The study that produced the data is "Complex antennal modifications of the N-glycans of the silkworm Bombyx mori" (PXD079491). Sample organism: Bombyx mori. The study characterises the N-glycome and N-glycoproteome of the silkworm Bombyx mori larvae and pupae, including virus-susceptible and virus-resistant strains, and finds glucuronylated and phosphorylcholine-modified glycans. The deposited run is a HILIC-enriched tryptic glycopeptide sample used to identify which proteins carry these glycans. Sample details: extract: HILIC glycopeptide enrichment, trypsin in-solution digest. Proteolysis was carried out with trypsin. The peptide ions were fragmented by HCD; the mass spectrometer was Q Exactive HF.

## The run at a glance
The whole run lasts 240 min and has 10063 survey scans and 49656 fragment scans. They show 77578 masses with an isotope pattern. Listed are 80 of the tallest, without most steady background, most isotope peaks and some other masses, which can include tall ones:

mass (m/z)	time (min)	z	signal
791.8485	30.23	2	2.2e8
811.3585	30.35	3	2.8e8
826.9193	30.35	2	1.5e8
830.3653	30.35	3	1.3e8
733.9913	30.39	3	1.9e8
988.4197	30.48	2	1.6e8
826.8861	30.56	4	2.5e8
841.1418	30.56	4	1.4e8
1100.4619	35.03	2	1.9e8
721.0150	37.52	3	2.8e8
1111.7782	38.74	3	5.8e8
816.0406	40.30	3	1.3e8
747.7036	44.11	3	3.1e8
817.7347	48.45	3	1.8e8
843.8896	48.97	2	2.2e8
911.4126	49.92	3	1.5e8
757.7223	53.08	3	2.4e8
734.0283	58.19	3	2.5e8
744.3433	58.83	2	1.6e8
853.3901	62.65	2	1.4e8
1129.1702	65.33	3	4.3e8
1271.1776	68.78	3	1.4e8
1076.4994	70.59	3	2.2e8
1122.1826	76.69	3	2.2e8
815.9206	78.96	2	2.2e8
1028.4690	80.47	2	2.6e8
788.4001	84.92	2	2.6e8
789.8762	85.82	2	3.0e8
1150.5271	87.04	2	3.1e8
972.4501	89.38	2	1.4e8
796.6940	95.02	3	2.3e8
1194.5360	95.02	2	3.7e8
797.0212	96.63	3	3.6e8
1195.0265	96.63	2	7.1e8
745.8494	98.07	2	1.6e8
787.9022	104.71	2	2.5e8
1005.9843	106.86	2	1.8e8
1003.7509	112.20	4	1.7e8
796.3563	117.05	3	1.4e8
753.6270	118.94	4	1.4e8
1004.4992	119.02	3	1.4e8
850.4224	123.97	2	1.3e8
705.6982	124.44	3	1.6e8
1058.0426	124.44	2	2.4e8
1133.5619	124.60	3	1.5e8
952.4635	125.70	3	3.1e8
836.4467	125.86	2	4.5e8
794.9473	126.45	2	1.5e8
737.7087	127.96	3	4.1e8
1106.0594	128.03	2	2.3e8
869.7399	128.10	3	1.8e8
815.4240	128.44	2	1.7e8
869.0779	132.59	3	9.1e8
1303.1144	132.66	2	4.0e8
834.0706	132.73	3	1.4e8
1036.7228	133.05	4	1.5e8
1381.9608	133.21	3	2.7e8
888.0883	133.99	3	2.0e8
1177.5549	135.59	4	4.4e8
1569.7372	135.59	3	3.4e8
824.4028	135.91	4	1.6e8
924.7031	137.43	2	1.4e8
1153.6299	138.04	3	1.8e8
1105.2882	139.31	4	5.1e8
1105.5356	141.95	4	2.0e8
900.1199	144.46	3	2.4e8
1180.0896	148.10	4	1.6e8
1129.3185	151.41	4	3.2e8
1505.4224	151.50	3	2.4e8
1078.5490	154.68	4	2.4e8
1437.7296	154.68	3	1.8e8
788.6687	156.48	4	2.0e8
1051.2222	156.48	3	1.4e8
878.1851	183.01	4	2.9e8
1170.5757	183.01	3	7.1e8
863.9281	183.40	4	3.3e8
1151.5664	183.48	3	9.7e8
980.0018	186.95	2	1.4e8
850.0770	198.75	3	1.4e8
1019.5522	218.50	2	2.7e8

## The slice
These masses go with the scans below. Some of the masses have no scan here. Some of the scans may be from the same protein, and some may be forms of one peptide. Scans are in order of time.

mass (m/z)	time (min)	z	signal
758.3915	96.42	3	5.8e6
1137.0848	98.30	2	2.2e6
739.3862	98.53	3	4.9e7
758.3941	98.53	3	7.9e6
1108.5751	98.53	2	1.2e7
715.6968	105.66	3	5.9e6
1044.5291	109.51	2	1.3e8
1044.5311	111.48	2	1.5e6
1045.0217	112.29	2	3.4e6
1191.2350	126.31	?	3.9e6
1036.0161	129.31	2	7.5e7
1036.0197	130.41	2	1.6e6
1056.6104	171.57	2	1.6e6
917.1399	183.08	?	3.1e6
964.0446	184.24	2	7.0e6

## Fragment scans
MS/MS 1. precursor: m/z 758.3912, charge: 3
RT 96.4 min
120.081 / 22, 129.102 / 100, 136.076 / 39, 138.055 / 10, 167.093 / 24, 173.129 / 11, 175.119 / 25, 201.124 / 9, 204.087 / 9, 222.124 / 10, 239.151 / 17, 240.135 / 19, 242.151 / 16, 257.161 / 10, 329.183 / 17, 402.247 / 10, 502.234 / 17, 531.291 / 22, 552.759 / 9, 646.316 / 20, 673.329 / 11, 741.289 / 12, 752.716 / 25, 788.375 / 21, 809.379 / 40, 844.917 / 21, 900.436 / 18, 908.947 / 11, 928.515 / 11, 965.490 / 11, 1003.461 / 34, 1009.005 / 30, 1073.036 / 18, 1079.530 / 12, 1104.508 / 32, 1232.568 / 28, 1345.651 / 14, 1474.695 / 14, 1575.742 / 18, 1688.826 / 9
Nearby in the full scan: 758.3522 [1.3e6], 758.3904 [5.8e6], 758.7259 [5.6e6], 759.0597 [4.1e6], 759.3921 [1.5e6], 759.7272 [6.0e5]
Best match: KQSLQLTEIQTH(cam)YDEVQR (0.90)
Protein: Paramyosin (100174848, B3VTP0)
Peak identities: 120.081 b2-H2O^2; 136.076 Y immonium; 173.129 SL-CO internal; 175.119 y1; 201.124 SL internal; 239.151 b2-H2O; 240.135 b2-NH3; 242.151 LQ internal; 257.161 b2; 329.183 QSL internal; 402.247 y3; 502.234 y7^2; 531.291 y4; 552.759 y8^2; 646.316 y5; 673.329 y10^2; 752.716 precursor-NH3^3; 788.375 y12^2; 809.379 y6; 844.917 y13^2; 900.436 y14-NH3^2; 908.947 y14^2; 928.515 b8; 965.490 y15^2; 1003.461 y7; 1009.005 y16^2; 1073.036 y17^2; 1104.508 y8; 1232.568 y9; 1345.651 y10; 1474.695 y11; 1575.742 y12; 1688.826 y13

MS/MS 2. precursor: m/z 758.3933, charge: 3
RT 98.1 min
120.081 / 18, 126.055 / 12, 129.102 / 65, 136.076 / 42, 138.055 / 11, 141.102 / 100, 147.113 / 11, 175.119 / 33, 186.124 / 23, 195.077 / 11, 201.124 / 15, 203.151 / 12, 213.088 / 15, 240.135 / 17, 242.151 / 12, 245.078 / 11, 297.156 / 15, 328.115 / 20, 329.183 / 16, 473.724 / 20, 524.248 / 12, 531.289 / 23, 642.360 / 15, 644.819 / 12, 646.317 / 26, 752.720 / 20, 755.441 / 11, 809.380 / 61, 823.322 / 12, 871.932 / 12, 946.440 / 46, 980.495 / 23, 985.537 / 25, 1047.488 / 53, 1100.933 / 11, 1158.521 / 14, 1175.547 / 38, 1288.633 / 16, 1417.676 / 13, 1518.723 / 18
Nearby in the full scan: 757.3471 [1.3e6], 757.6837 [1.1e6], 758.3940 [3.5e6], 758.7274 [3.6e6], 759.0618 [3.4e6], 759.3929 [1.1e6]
Same precursor as scan 1, but 2 min later. A modification may sit on another residue here, which would move the fragments between the two sites. Shared peaks include scan 1's y1, y4, y5 and y6.
Best match: (cam)-KQSLQLTEIQTHYDEVQR (0.80)
Protein: Paramyosin (100174848, B3VTP0), if the peptide is right
Peak identities: 136.076 Y immonium; 175.119 y1; 186.124 b1; 201.124 SL internal; 242.151 LQ internal; 245.078 DE internal; 297.156 b2-NH3; 329.183 QSL internal; 473.724 y7^2; 524.248 y8^2; 531.289 y4; 642.360 b5; 644.819 y10^2; 646.317 y5; 752.720 precursor-NH3^3; 755.441 b6; 809.380 y6; 946.440 y7; 980.495 y16^2; 985.537 b8; 1047.488 y8; 1158.521 y9-NH3; 1175.547 y9; 1288.633 y10; 1417.676 y11; 1518.723 y12

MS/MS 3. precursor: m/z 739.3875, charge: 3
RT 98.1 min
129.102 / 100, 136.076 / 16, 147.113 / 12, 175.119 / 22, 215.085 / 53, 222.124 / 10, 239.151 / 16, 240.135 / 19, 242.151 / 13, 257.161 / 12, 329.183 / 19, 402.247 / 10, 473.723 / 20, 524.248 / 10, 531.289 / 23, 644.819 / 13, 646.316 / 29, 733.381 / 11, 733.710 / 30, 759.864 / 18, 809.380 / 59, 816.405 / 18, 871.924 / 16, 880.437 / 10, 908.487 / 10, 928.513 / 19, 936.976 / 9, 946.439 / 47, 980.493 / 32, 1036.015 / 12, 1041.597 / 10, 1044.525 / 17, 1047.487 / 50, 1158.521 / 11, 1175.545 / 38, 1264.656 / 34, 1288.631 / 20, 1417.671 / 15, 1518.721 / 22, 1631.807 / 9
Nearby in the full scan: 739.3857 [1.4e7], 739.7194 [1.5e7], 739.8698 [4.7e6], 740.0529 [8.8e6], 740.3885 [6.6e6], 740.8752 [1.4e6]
Against scan 1, the neutral mass is about 57.01 Da lighter. Shared peaks include that scan's b2, b8, y1, y3, y4, y5 and y6. Shifted by that mass, divided by the ion's charge: scan 1's y7 to 946.439, y7^2 to 473.723, y8 to 1047.487, y8^2 to 524.248, y9 to 1175.545.
Best match: KQSLQLTEIQTHYDEVQR (0.99)
Protein: Paramyosin (100174848, B3VTP0)
Peak identities: 136.076 Y immonium; 175.119 y1; 239.151 b2-H2O; 240.135 b2-NH3; 242.151 LQ internal; 257.161 b2; 329.183 QSL internal; 402.247 y3; 473.723 y7^2; 524.248 y8^2; 531.289 y4; 644.819 y10^2; 646.316 y5; 733.381 precursor-H2O^3; 733.710 precursor-NH3^3; 759.864 y12^2; 809.380 y6; 816.405 y13^2; 871.924 y14-NH3^2; 880.437 y14^2; 928.513 b8; 936.976 y15^2; 946.439 y7; 980.493 y16^2; 1036.015 y17-NH3^2; 1041.597 b9; 1044.525 y17^2; 1047.487 y8; 1158.521 y9-NH3; 1175.545 y9; 1288.631 y10; 1417.671 y11; 1518.721 y12; 1631.807 y13

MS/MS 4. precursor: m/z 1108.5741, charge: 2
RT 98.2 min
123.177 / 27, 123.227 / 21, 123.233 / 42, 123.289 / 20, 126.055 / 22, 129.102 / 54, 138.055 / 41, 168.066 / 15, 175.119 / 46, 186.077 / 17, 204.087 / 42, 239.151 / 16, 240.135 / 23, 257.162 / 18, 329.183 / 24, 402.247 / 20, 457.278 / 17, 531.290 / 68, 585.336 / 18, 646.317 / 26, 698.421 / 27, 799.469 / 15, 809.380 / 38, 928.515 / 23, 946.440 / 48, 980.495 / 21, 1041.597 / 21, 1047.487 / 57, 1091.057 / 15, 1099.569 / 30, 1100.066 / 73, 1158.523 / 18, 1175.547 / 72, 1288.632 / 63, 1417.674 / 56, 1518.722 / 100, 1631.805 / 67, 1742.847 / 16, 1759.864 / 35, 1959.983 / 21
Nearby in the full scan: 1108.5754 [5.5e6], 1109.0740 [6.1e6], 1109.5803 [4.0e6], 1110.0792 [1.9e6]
Same neutral mass as scan 3, at another charge and at about the same time. Recurring here: that scan's y7, y8, y9, y10, y11, y12, y13 and y16^2.
Best match: KQSLQLTEIQTHYDEVQR (0.99)
Protein: Paramyosin (100174848, B3VTP0)
Peak identities: 175.119 y1; 239.151 b2-H2O; 240.135 b2-NH3; 257.162 b2; 329.183 QSL internal; 402.247 y3; 457.278 b4; 531.290 y4; 585.336 b5; 646.317 y5; 698.421 b6; 799.469 b7; 809.380 y6; 928.515 b8; 946.440 y7; 980.495 y16^2; 1041.597 b9; 1047.487 y8; 1099.569 precursor-H2O^2; 1100.066 precursor-NH3^2; 1158.523 y9-NH3; 1175.547 y9; 1288.632 y10; 1417.674 y11; 1518.722 y12; 1631.805 y13; 1742.847 y14-NH3; 1759.864 y14; 1959.983 y16

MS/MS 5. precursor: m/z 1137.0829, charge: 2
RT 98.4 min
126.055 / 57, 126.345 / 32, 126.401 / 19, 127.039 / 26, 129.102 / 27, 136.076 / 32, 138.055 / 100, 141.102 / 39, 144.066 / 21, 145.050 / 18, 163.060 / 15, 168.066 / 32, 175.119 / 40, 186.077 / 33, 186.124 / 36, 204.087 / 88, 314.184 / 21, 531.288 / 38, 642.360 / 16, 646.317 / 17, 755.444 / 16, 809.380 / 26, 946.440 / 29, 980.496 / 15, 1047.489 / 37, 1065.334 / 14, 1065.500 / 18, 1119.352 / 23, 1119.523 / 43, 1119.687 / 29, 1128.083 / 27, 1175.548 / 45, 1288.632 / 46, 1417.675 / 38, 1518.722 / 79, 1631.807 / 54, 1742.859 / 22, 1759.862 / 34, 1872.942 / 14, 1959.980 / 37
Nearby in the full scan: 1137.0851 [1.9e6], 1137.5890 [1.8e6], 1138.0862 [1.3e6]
The same neutral mass as scan 1, at another charge, but 2 min later. A modification may sit on another residue here, which would move the fragments between the two sites. The peaks in common include that scan's y1, y4, y5 and y6.
Best match: (cam)-KQSLQLTEIQTHYDEVQR (0.85)
Protein: Paramyosin (100174848, B3VTP0)
Peak identities: 136.076 Y immonium; 175.119 y1; 186.124 b1; 314.184 b2; 531.288 y4; 642.360 b5; 646.317 y5; 755.444 b6; 809.380 y6; 946.440 y7; 980.496 y16^2; 1047.489 y8; 1128.083 precursor-H2O^2; 1175.548 y9; 1288.632 y10; 1417.675 y11; 1518.722 y12; 1631.807 y13; 1759.862 y14; 1872.942 y15; 1959.980 y16

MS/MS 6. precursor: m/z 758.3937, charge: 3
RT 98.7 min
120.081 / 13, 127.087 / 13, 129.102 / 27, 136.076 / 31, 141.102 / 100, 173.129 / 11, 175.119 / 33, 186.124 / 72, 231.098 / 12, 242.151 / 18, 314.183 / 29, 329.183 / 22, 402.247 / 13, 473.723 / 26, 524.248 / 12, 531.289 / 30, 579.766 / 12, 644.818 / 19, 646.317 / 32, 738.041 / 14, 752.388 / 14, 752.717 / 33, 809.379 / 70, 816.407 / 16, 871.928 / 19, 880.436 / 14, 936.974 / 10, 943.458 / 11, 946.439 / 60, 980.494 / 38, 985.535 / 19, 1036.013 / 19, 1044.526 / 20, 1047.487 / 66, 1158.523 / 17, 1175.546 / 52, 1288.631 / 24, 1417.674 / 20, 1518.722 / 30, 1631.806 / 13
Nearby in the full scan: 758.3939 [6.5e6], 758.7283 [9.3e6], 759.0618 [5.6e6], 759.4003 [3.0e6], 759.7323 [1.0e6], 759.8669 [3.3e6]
Same precursor as scan 1, but 2 min later. A modification may sit on another residue here, which would move the fragments between the two sites. Shared peaks include scan 1's y1, y3, y4, y5 and y6.
Best match: (cam)-KQSLQLTEIQTHYDEVQR (0.85)
Protein: Paramyosin (100174848, B3VTP0)
Peak identities: 136.076 Y immonium; 175.119 y1; 186.124 b1; 231.098 TE internal; 242.151 LQ internal; 314.183 b2; 329.183 QSL internal; 402.247 y3; 473.723 y7^2; 524.248 y8^2; 531.289 y4; 579.766 y9-NH3^2; 644.818 y10^2; 646.317 y5; 752.388 precursor-H2O^3; 752.717 precursor-NH3^3; 809.379 y6; 816.407 y13^2; 880.436 y14^2; 936.974 y15^2; 946.439 y7; 980.494 y16^2; 985.535 b8; 1036.013 y17-NH3^2; 1044.526 y17^2; 1047.487 y8; 1158.523 y9-NH3; 1175.546 y9; 1288.631 y10; 1417.674 y11; 1518.722 y12; 1631.806 y13

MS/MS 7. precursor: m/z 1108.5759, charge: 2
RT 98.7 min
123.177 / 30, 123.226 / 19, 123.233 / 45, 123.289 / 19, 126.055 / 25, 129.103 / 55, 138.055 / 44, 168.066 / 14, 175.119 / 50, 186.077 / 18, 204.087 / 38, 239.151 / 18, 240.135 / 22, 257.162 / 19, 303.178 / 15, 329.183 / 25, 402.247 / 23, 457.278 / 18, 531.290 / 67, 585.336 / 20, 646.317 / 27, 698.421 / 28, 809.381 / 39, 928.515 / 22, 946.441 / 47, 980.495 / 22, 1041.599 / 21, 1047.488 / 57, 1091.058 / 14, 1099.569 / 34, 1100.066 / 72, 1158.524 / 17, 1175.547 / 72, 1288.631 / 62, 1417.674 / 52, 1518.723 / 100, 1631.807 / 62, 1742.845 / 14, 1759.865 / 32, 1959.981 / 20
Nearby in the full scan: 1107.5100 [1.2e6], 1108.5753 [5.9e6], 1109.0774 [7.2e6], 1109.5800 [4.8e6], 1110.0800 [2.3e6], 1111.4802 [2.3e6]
Same neutral mass as scan 3, in a different charge state. Recurring here: that scan's y7, y8, y9, y10, y11, y12, y13 and y16^2.
Best match: KQSLQLTEIQTHYDEVQR (0.99)
Protein: Paramyosin (100174848, B3VTP0)
Peak identities: 175.119 y1; 239.151 b2-H2O; 240.135 b2-NH3; 257.162 b2; 303.178 y2; 329.183 QSL internal; 402.247 y3; 457.278 b4; 531.290 y4; 585.336 b5; 646.317 y5; 698.421 b6; 809.381 y6; 928.515 b8; 946.441 y7; 980.495 y16^2; 1041.599 b9; 1047.488 y8; 1099.569 precursor-H2O^2; 1100.066 precursor-NH3^2; 1158.524 y9-NH3; 1175.547 y9; 1288.631 y10; 1417.674 y11; 1518.723 y12; 1631.807 y13; 1742.845 y14-NH3; 1759.865 y14; 1959.981 y16

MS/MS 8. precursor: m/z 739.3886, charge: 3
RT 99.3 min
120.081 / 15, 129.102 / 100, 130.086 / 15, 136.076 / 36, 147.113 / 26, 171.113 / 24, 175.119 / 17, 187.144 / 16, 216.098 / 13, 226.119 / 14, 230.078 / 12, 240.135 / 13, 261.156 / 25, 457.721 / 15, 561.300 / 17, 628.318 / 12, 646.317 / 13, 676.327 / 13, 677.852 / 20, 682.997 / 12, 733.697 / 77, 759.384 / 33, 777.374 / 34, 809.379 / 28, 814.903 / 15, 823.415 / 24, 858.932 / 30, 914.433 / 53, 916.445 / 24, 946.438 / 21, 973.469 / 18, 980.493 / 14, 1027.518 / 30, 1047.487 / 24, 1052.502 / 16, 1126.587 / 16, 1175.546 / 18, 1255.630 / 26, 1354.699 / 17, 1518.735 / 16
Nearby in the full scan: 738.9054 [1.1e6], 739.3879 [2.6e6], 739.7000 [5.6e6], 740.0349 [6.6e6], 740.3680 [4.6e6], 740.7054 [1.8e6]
The same precursor as scan 3. The peaks in common include that scan's y1, y5, y6, y7, y8, y9 and y16^2.
Best match: KQSLQLTEIQTHYDEVQR (0.90)
Protein: Paramyosin (100174848, B3VTP0)
Peak identities: 120.081 b2-H2O^2; 136.076 Y immonium; 175.119 y1; 240.135 b2-NH3; 646.317 y5; 809.379 y6; 946.438 y7; 980.493 y16^2; 1047.487 y8; 1175.546 y9

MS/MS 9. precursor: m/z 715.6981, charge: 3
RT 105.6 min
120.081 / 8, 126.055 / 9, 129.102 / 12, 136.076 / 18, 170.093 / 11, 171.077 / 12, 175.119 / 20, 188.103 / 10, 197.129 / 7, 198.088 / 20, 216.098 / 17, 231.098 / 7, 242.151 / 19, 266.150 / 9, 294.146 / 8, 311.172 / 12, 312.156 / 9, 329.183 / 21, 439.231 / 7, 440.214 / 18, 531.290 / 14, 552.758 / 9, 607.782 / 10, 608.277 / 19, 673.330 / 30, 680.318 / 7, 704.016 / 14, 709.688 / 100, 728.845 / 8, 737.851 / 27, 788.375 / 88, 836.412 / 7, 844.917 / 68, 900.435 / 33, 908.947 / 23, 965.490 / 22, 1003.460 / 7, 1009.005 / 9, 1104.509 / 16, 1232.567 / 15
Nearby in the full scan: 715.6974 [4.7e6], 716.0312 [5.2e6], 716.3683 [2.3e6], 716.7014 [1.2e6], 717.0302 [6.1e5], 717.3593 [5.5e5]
Relative to scan 4, this peptide measures about 71.06 Da lighter. Recurring here: scan 4's y1 and y4. Shifted by that mass: scan 4's y9 to 1104.509 (y8 here).
Best match: QSLQLTEIQTH(cam)YDEVQR (0.60); alternatively QSLQLTEIQTHYD(cam)EVQR (0.10)
Protein: Paramyosin (100174848, B3VTP0), if the peptide is right
Peak identities for the leading candidate: 136.076 Y immonium; 175.119 y1; 188.103 a2; 198.088 b2-H2O; 216.098 b2; 231.098 TE internal; 242.151 LQ internal; 266.150 y4^2; 311.172 b3-H2O; 312.156 b3-NH3; 329.183 b3; 439.231 b4-H2O; 440.214 b4-NH3; 531.290 y4; 552.758 y8^2; 607.782 y9-H2O^2; 608.277 y9-NH3^2; 673.330 y10^2; 709.688 precursor-H2O^3; 728.845 y11-H2O^2; 737.851 y11^2; 788.375 y12^2; 836.412 y13-NH3^2; 844.917 y13^2; 900.435 y14-NH3^2; 908.947 y14^2; 965.490 y15^2; 1003.460 y7; 1009.005 y16^2; 1104.509 y8; 1232.567 y9

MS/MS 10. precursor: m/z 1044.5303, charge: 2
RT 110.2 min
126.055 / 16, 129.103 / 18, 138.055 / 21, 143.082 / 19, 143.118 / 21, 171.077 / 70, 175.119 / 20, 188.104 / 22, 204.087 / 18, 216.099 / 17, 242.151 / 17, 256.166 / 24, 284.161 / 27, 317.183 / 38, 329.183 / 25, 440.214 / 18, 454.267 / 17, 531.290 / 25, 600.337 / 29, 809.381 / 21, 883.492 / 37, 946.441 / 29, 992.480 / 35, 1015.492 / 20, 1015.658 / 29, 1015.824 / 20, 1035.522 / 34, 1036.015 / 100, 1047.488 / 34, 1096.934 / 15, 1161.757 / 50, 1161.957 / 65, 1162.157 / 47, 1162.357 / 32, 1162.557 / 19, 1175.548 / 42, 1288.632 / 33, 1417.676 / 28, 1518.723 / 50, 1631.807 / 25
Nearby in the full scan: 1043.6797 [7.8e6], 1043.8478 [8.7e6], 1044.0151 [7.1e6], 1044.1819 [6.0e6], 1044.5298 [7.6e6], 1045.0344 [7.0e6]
Compared with scan 4, the neutral mass is about 128.09 Da lighter. Recurring here: scan 4's y6, y7, y8, y9, y10, y11, y12 and y13. Shifted by that mass: that scan's b4 to 329.183 (b3 here).
Best match: QSLQLTEIQTHYDEVQR (0.99)
Protein: Paramyosin (100174848, B3VTP0)
Peak identities: 175.119 y1; 188.104 a2; 216.099 b2; 242.151 LQ internal; 329.183 b3; 440.214 b4-NH3; 531.290 y4; 809.381 y6; 946.441 y7; 1035.522 precursor-H2O^2; 1036.015 precursor-NH3^2; 1047.488 y8; 1175.548 y9; 1288.632 y10; 1417.676 y11; 1518.723 y12; 1631.807 y13

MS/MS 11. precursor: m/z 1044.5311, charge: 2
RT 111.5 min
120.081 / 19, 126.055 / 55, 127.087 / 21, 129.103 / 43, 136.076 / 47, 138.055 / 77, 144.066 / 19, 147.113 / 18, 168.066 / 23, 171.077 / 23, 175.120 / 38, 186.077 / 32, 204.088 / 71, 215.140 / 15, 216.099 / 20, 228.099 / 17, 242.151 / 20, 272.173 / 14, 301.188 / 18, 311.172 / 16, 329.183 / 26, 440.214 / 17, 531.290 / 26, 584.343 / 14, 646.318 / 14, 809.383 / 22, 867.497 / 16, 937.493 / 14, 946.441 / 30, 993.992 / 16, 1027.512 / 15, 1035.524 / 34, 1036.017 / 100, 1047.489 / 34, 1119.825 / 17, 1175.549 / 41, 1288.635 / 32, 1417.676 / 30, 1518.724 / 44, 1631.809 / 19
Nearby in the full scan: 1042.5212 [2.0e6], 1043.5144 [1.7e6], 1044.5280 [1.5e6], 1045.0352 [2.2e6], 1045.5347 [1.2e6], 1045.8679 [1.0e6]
Same precursor as scan 10. The peaks in common include scan 10's y6, y7, y8, y9, y10, y11, y12 and y13.
Best match: QSLQLTEIQTHYDEVQR (0.99)
Protein: Paramyosin (100174848, B3VTP0)
Peak identities: 136.076 Y immonium; 175.120 y1; 215.140 LT internal; 216.099 b2; 242.151 LQ internal; 301.188 a3; 311.172 b3-H2O; 329.183 b3; 440.214 b4-NH3; 531.290 y4; 646.318 y5; 809.383 y6; 946.441 y7; 1035.524 precursor-H2O^2; 1036.017 precursor-NH3^2; 1047.489 y8; 1175.549 y9; 1288.635 y10; 1417.676 y11; 1518.724 y12; 1631.809 y13

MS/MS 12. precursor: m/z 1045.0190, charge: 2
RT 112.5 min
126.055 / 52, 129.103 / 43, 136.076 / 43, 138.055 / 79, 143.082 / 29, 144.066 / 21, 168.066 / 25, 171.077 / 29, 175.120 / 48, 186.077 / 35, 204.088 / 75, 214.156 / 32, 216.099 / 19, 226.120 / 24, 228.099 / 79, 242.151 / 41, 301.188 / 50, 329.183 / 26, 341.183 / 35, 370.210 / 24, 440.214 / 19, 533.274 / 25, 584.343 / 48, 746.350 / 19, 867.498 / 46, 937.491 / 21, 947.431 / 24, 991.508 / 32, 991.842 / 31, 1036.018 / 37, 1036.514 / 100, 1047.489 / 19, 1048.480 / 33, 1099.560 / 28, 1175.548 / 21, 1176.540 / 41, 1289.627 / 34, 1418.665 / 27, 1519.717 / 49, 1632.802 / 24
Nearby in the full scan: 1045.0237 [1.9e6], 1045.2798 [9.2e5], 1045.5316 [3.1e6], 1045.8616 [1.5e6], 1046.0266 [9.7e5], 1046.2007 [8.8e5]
Relative to scan 11, the neutral mass is about 0.98 Da heavier. Shared peaks include scan 11's b2, b3 and y1. Moved by the same mass: scan 11's y7 to 947.431, y8 to 1048.480, y9 to 1176.540, y10 to 1289.627, y11 to 1418.665.
Best match: QSLQLTEIQTHYDEVQ(deam)R (0.90)
Protein: Paramyosin (100174848, B3VTP0)
Peak identities: 136.076 Y immonium; 175.120 y1; 216.099 b2; 301.188 a3; 329.183 b3; 440.214 b4-NH3; 947.431 y7; 1036.018 precursor-H2O^2; 1036.514 precursor-NH3^2; 1048.480 y8; 1176.540 y9; 1289.627 y10; 1418.665 y11; 1519.717 y12; 1632.802 y13

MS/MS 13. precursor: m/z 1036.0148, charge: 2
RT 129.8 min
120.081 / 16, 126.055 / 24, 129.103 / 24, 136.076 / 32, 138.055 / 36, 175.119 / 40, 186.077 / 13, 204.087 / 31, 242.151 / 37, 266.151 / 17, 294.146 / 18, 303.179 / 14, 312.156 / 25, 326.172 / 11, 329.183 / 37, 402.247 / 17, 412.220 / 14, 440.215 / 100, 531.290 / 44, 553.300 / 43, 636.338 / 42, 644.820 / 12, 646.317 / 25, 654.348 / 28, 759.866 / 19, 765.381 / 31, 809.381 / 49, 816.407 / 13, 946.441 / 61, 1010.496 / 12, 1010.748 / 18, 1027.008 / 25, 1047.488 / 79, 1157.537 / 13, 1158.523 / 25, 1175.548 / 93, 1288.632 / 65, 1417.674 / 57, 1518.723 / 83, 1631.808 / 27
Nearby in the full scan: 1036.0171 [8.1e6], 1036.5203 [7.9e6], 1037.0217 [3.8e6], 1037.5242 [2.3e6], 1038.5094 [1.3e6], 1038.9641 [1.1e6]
Compared with scan 10, the neutral mass is about 17.03 Da lighter. Recurring here: scan 10's y6, y7, y8, y9, y10, y11, y12 and y13. Shifted by that mass: that scan's b3 to 312.156.
Best match: (pyro)-QSLQLTEIQTHYDEVQR (0.99)
Protein: Paramyosin (100174848, B3VTP0)
Peak identities: 136.076 Y immonium; 175.119 y1; 242.151 LQ internal; 294.146 b3-H2O; 303.179 y2; 312.156 b3; 329.183 SLQ internal; 402.247 y3; 412.220 a4; 440.215 b4; 531.290 y4; 553.300 b5; 636.338 b6-H2O; 644.820 y10^2; 646.317 y5; 654.348 b6; 759.866 y12^2; 765.381 b7-H2O; 809.381 y6; 816.407 y13^2; 946.441 y7; 1027.008 precursor-H2O^2; 1047.488 y8; 1157.537 y9-H2O; 1158.523 y9-NH3; 1175.548 y9; 1288.632 y10; 1417.674 y11; 1518.723 y12; 1631.808 y13

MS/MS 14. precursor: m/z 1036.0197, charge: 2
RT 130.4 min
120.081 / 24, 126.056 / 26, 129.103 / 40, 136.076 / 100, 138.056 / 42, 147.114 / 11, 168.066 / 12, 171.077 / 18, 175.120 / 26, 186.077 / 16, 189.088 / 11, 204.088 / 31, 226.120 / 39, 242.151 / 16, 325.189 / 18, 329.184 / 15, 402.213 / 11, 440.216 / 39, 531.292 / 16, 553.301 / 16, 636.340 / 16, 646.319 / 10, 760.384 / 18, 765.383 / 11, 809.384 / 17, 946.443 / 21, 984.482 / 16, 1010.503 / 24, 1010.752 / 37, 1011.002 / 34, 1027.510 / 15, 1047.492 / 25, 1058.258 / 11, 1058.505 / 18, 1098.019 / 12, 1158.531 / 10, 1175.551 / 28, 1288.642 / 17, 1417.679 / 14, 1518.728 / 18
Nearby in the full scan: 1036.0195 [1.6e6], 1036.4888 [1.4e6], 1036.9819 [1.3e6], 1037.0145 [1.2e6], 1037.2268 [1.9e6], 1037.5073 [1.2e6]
Same precursor as scan 13. Recurring here: that scan's y5, y6, y7, y8, y9, y10, y11 and y12.
Best match: (pyro)-QSLQLTEIQTHYDEVQR (0.99)
Protein: Paramyosin (100174848, B3VTP0)
Peak identities: 136.076 Y immonium; 171.077 a2; 175.120 y1; 242.151 LQ internal; 329.184 SLQ internal; 440.216 b4; 531.292 y4; 553.301 b5; 636.340 b6-H2O; 646.319 y5; 765.383 b7-H2O; 809.384 y6; 946.443 y7; 1027.510 precursor-NH3^2; 1047.492 y8; 1158.531 y9-NH3; 1175.551 y9; 1288.642 y10; 1417.679 y11; 1518.728 y12

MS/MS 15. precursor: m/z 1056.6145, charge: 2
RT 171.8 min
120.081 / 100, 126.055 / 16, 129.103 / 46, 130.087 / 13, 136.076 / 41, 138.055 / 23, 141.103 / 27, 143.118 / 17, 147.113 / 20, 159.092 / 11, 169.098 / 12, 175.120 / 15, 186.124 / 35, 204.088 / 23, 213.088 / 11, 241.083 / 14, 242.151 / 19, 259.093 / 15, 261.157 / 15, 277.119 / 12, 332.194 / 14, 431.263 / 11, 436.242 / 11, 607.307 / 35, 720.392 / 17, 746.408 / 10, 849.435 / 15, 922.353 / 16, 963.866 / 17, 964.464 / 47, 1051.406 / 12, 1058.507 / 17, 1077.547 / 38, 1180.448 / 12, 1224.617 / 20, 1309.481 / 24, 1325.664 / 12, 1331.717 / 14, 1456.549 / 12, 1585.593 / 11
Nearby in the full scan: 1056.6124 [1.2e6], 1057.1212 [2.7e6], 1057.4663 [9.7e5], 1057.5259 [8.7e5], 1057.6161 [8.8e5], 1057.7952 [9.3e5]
Best match: (cam)-KLQIQITELELSLDVANK (0.20); alternatively K(cam)LQIQITELELSLDVANK (0.10)
Protein: Paramyosin (100174848, B3VTP0), if the peptide is right
Peak identities for the leading candidate: 129.103 y1-H2O; 130.087 y1-NH3; 147.113 y1; 186.124 b1; 261.157 y2; 332.194 y3; 431.263 y4; 746.408 y7; 1331.717 y12

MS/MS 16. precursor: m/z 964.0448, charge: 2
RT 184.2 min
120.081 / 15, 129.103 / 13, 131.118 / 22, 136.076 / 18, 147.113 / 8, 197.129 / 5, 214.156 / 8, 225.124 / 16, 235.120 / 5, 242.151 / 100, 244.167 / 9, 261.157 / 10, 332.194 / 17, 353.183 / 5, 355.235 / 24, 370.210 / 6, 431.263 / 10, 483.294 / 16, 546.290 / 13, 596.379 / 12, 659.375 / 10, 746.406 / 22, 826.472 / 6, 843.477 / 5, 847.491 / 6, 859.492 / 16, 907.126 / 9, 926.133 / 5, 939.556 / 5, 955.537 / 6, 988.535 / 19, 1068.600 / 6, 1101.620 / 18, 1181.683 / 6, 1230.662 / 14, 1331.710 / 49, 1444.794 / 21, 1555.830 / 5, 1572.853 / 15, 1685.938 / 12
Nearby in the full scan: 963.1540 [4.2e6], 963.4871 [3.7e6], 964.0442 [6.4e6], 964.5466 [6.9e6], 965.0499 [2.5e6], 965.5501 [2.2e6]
Best match: LQIQITELELSLDVANK (0.99)
Protein: Paramyosin (100174848, B3VTP0)
Peak identities: 129.103 y1-H2O; 147.113 y1; 214.156 a2; 225.124 b2-NH3; 242.151 b2; 261.157 y2; 332.194 y3; 355.235 b3; 370.210 QIQ internal; 431.263 y4; 483.294 b4; 546.290 y5; 596.379 b5; 659.375 y6; 746.406 y7; 826.472 b7; 843.477 y15^2; 859.492 y8; 939.556 b8; 955.537 precursor-NH3^2; 988.535 y9; 1068.600 b9; 1101.620 y10; 1181.683 b10; 1230.662 y11; 1331.710 y12; 1444.794 y13; 1555.830 y14-NH3; 1572.853 y14; 1685.938 y15

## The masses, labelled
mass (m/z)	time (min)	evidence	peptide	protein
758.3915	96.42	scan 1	KQSLQLTEIQTH(cam)YDEVQR	Paramyosin (B3VTP0)
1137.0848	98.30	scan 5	(cam)-KQSLQLTEIQTHYDEVQR	Paramyosin (B3VTP0)
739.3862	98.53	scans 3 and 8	KQSLQLTEIQTHYDEVQR	Paramyosin (B3VTP0)
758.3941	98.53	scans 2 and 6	(cam)-KQSLQLTEIQTHYDEVQR	Paramyosin (B3VTP0)
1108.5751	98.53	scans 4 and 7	KQSLQLTEIQTHYDEVQR	Paramyosin (B3VTP0)
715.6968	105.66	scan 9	QSLQLTEIQTH(cam)YDEVQR (uncertain)	Paramyosin (B3VTP0), if the peptide is right
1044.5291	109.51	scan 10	QSLQLTEIQTHYDEVQR	Paramyosin (B3VTP0)
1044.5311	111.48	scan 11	QSLQLTEIQTHYDEVQR	Paramyosin (B3VTP0)
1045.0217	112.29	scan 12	QSLQLTEIQTHYDEVQ(deam)R	Paramyosin (B3VTP0)
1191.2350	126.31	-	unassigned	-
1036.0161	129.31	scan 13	(pyro)-QSLQLTEIQTHYDEVQR	Paramyosin (B3VTP0)
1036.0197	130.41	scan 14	(pyro)-QSLQLTEIQTHYDEVQR	Paramyosin (B3VTP0)
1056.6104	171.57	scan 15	(cam)-KLQIQITELELSLDVANK (only a guess)	Paramyosin (B3VTP0), if the peptide is right
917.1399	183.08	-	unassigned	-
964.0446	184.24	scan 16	LQIQITELELSLDVANK	Paramyosin (B3VTP0)

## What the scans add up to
- Scans 1, 3, 4, 5, 6, 7, 8, 10, 11, 12, 13, 14 and 16: 3 peptides of Paramyosin (100174848, B3VTP0). These scans cover residues 544-560 and 571-588 of its 878 residues. Scans 2, 9 and 15 may belong here too.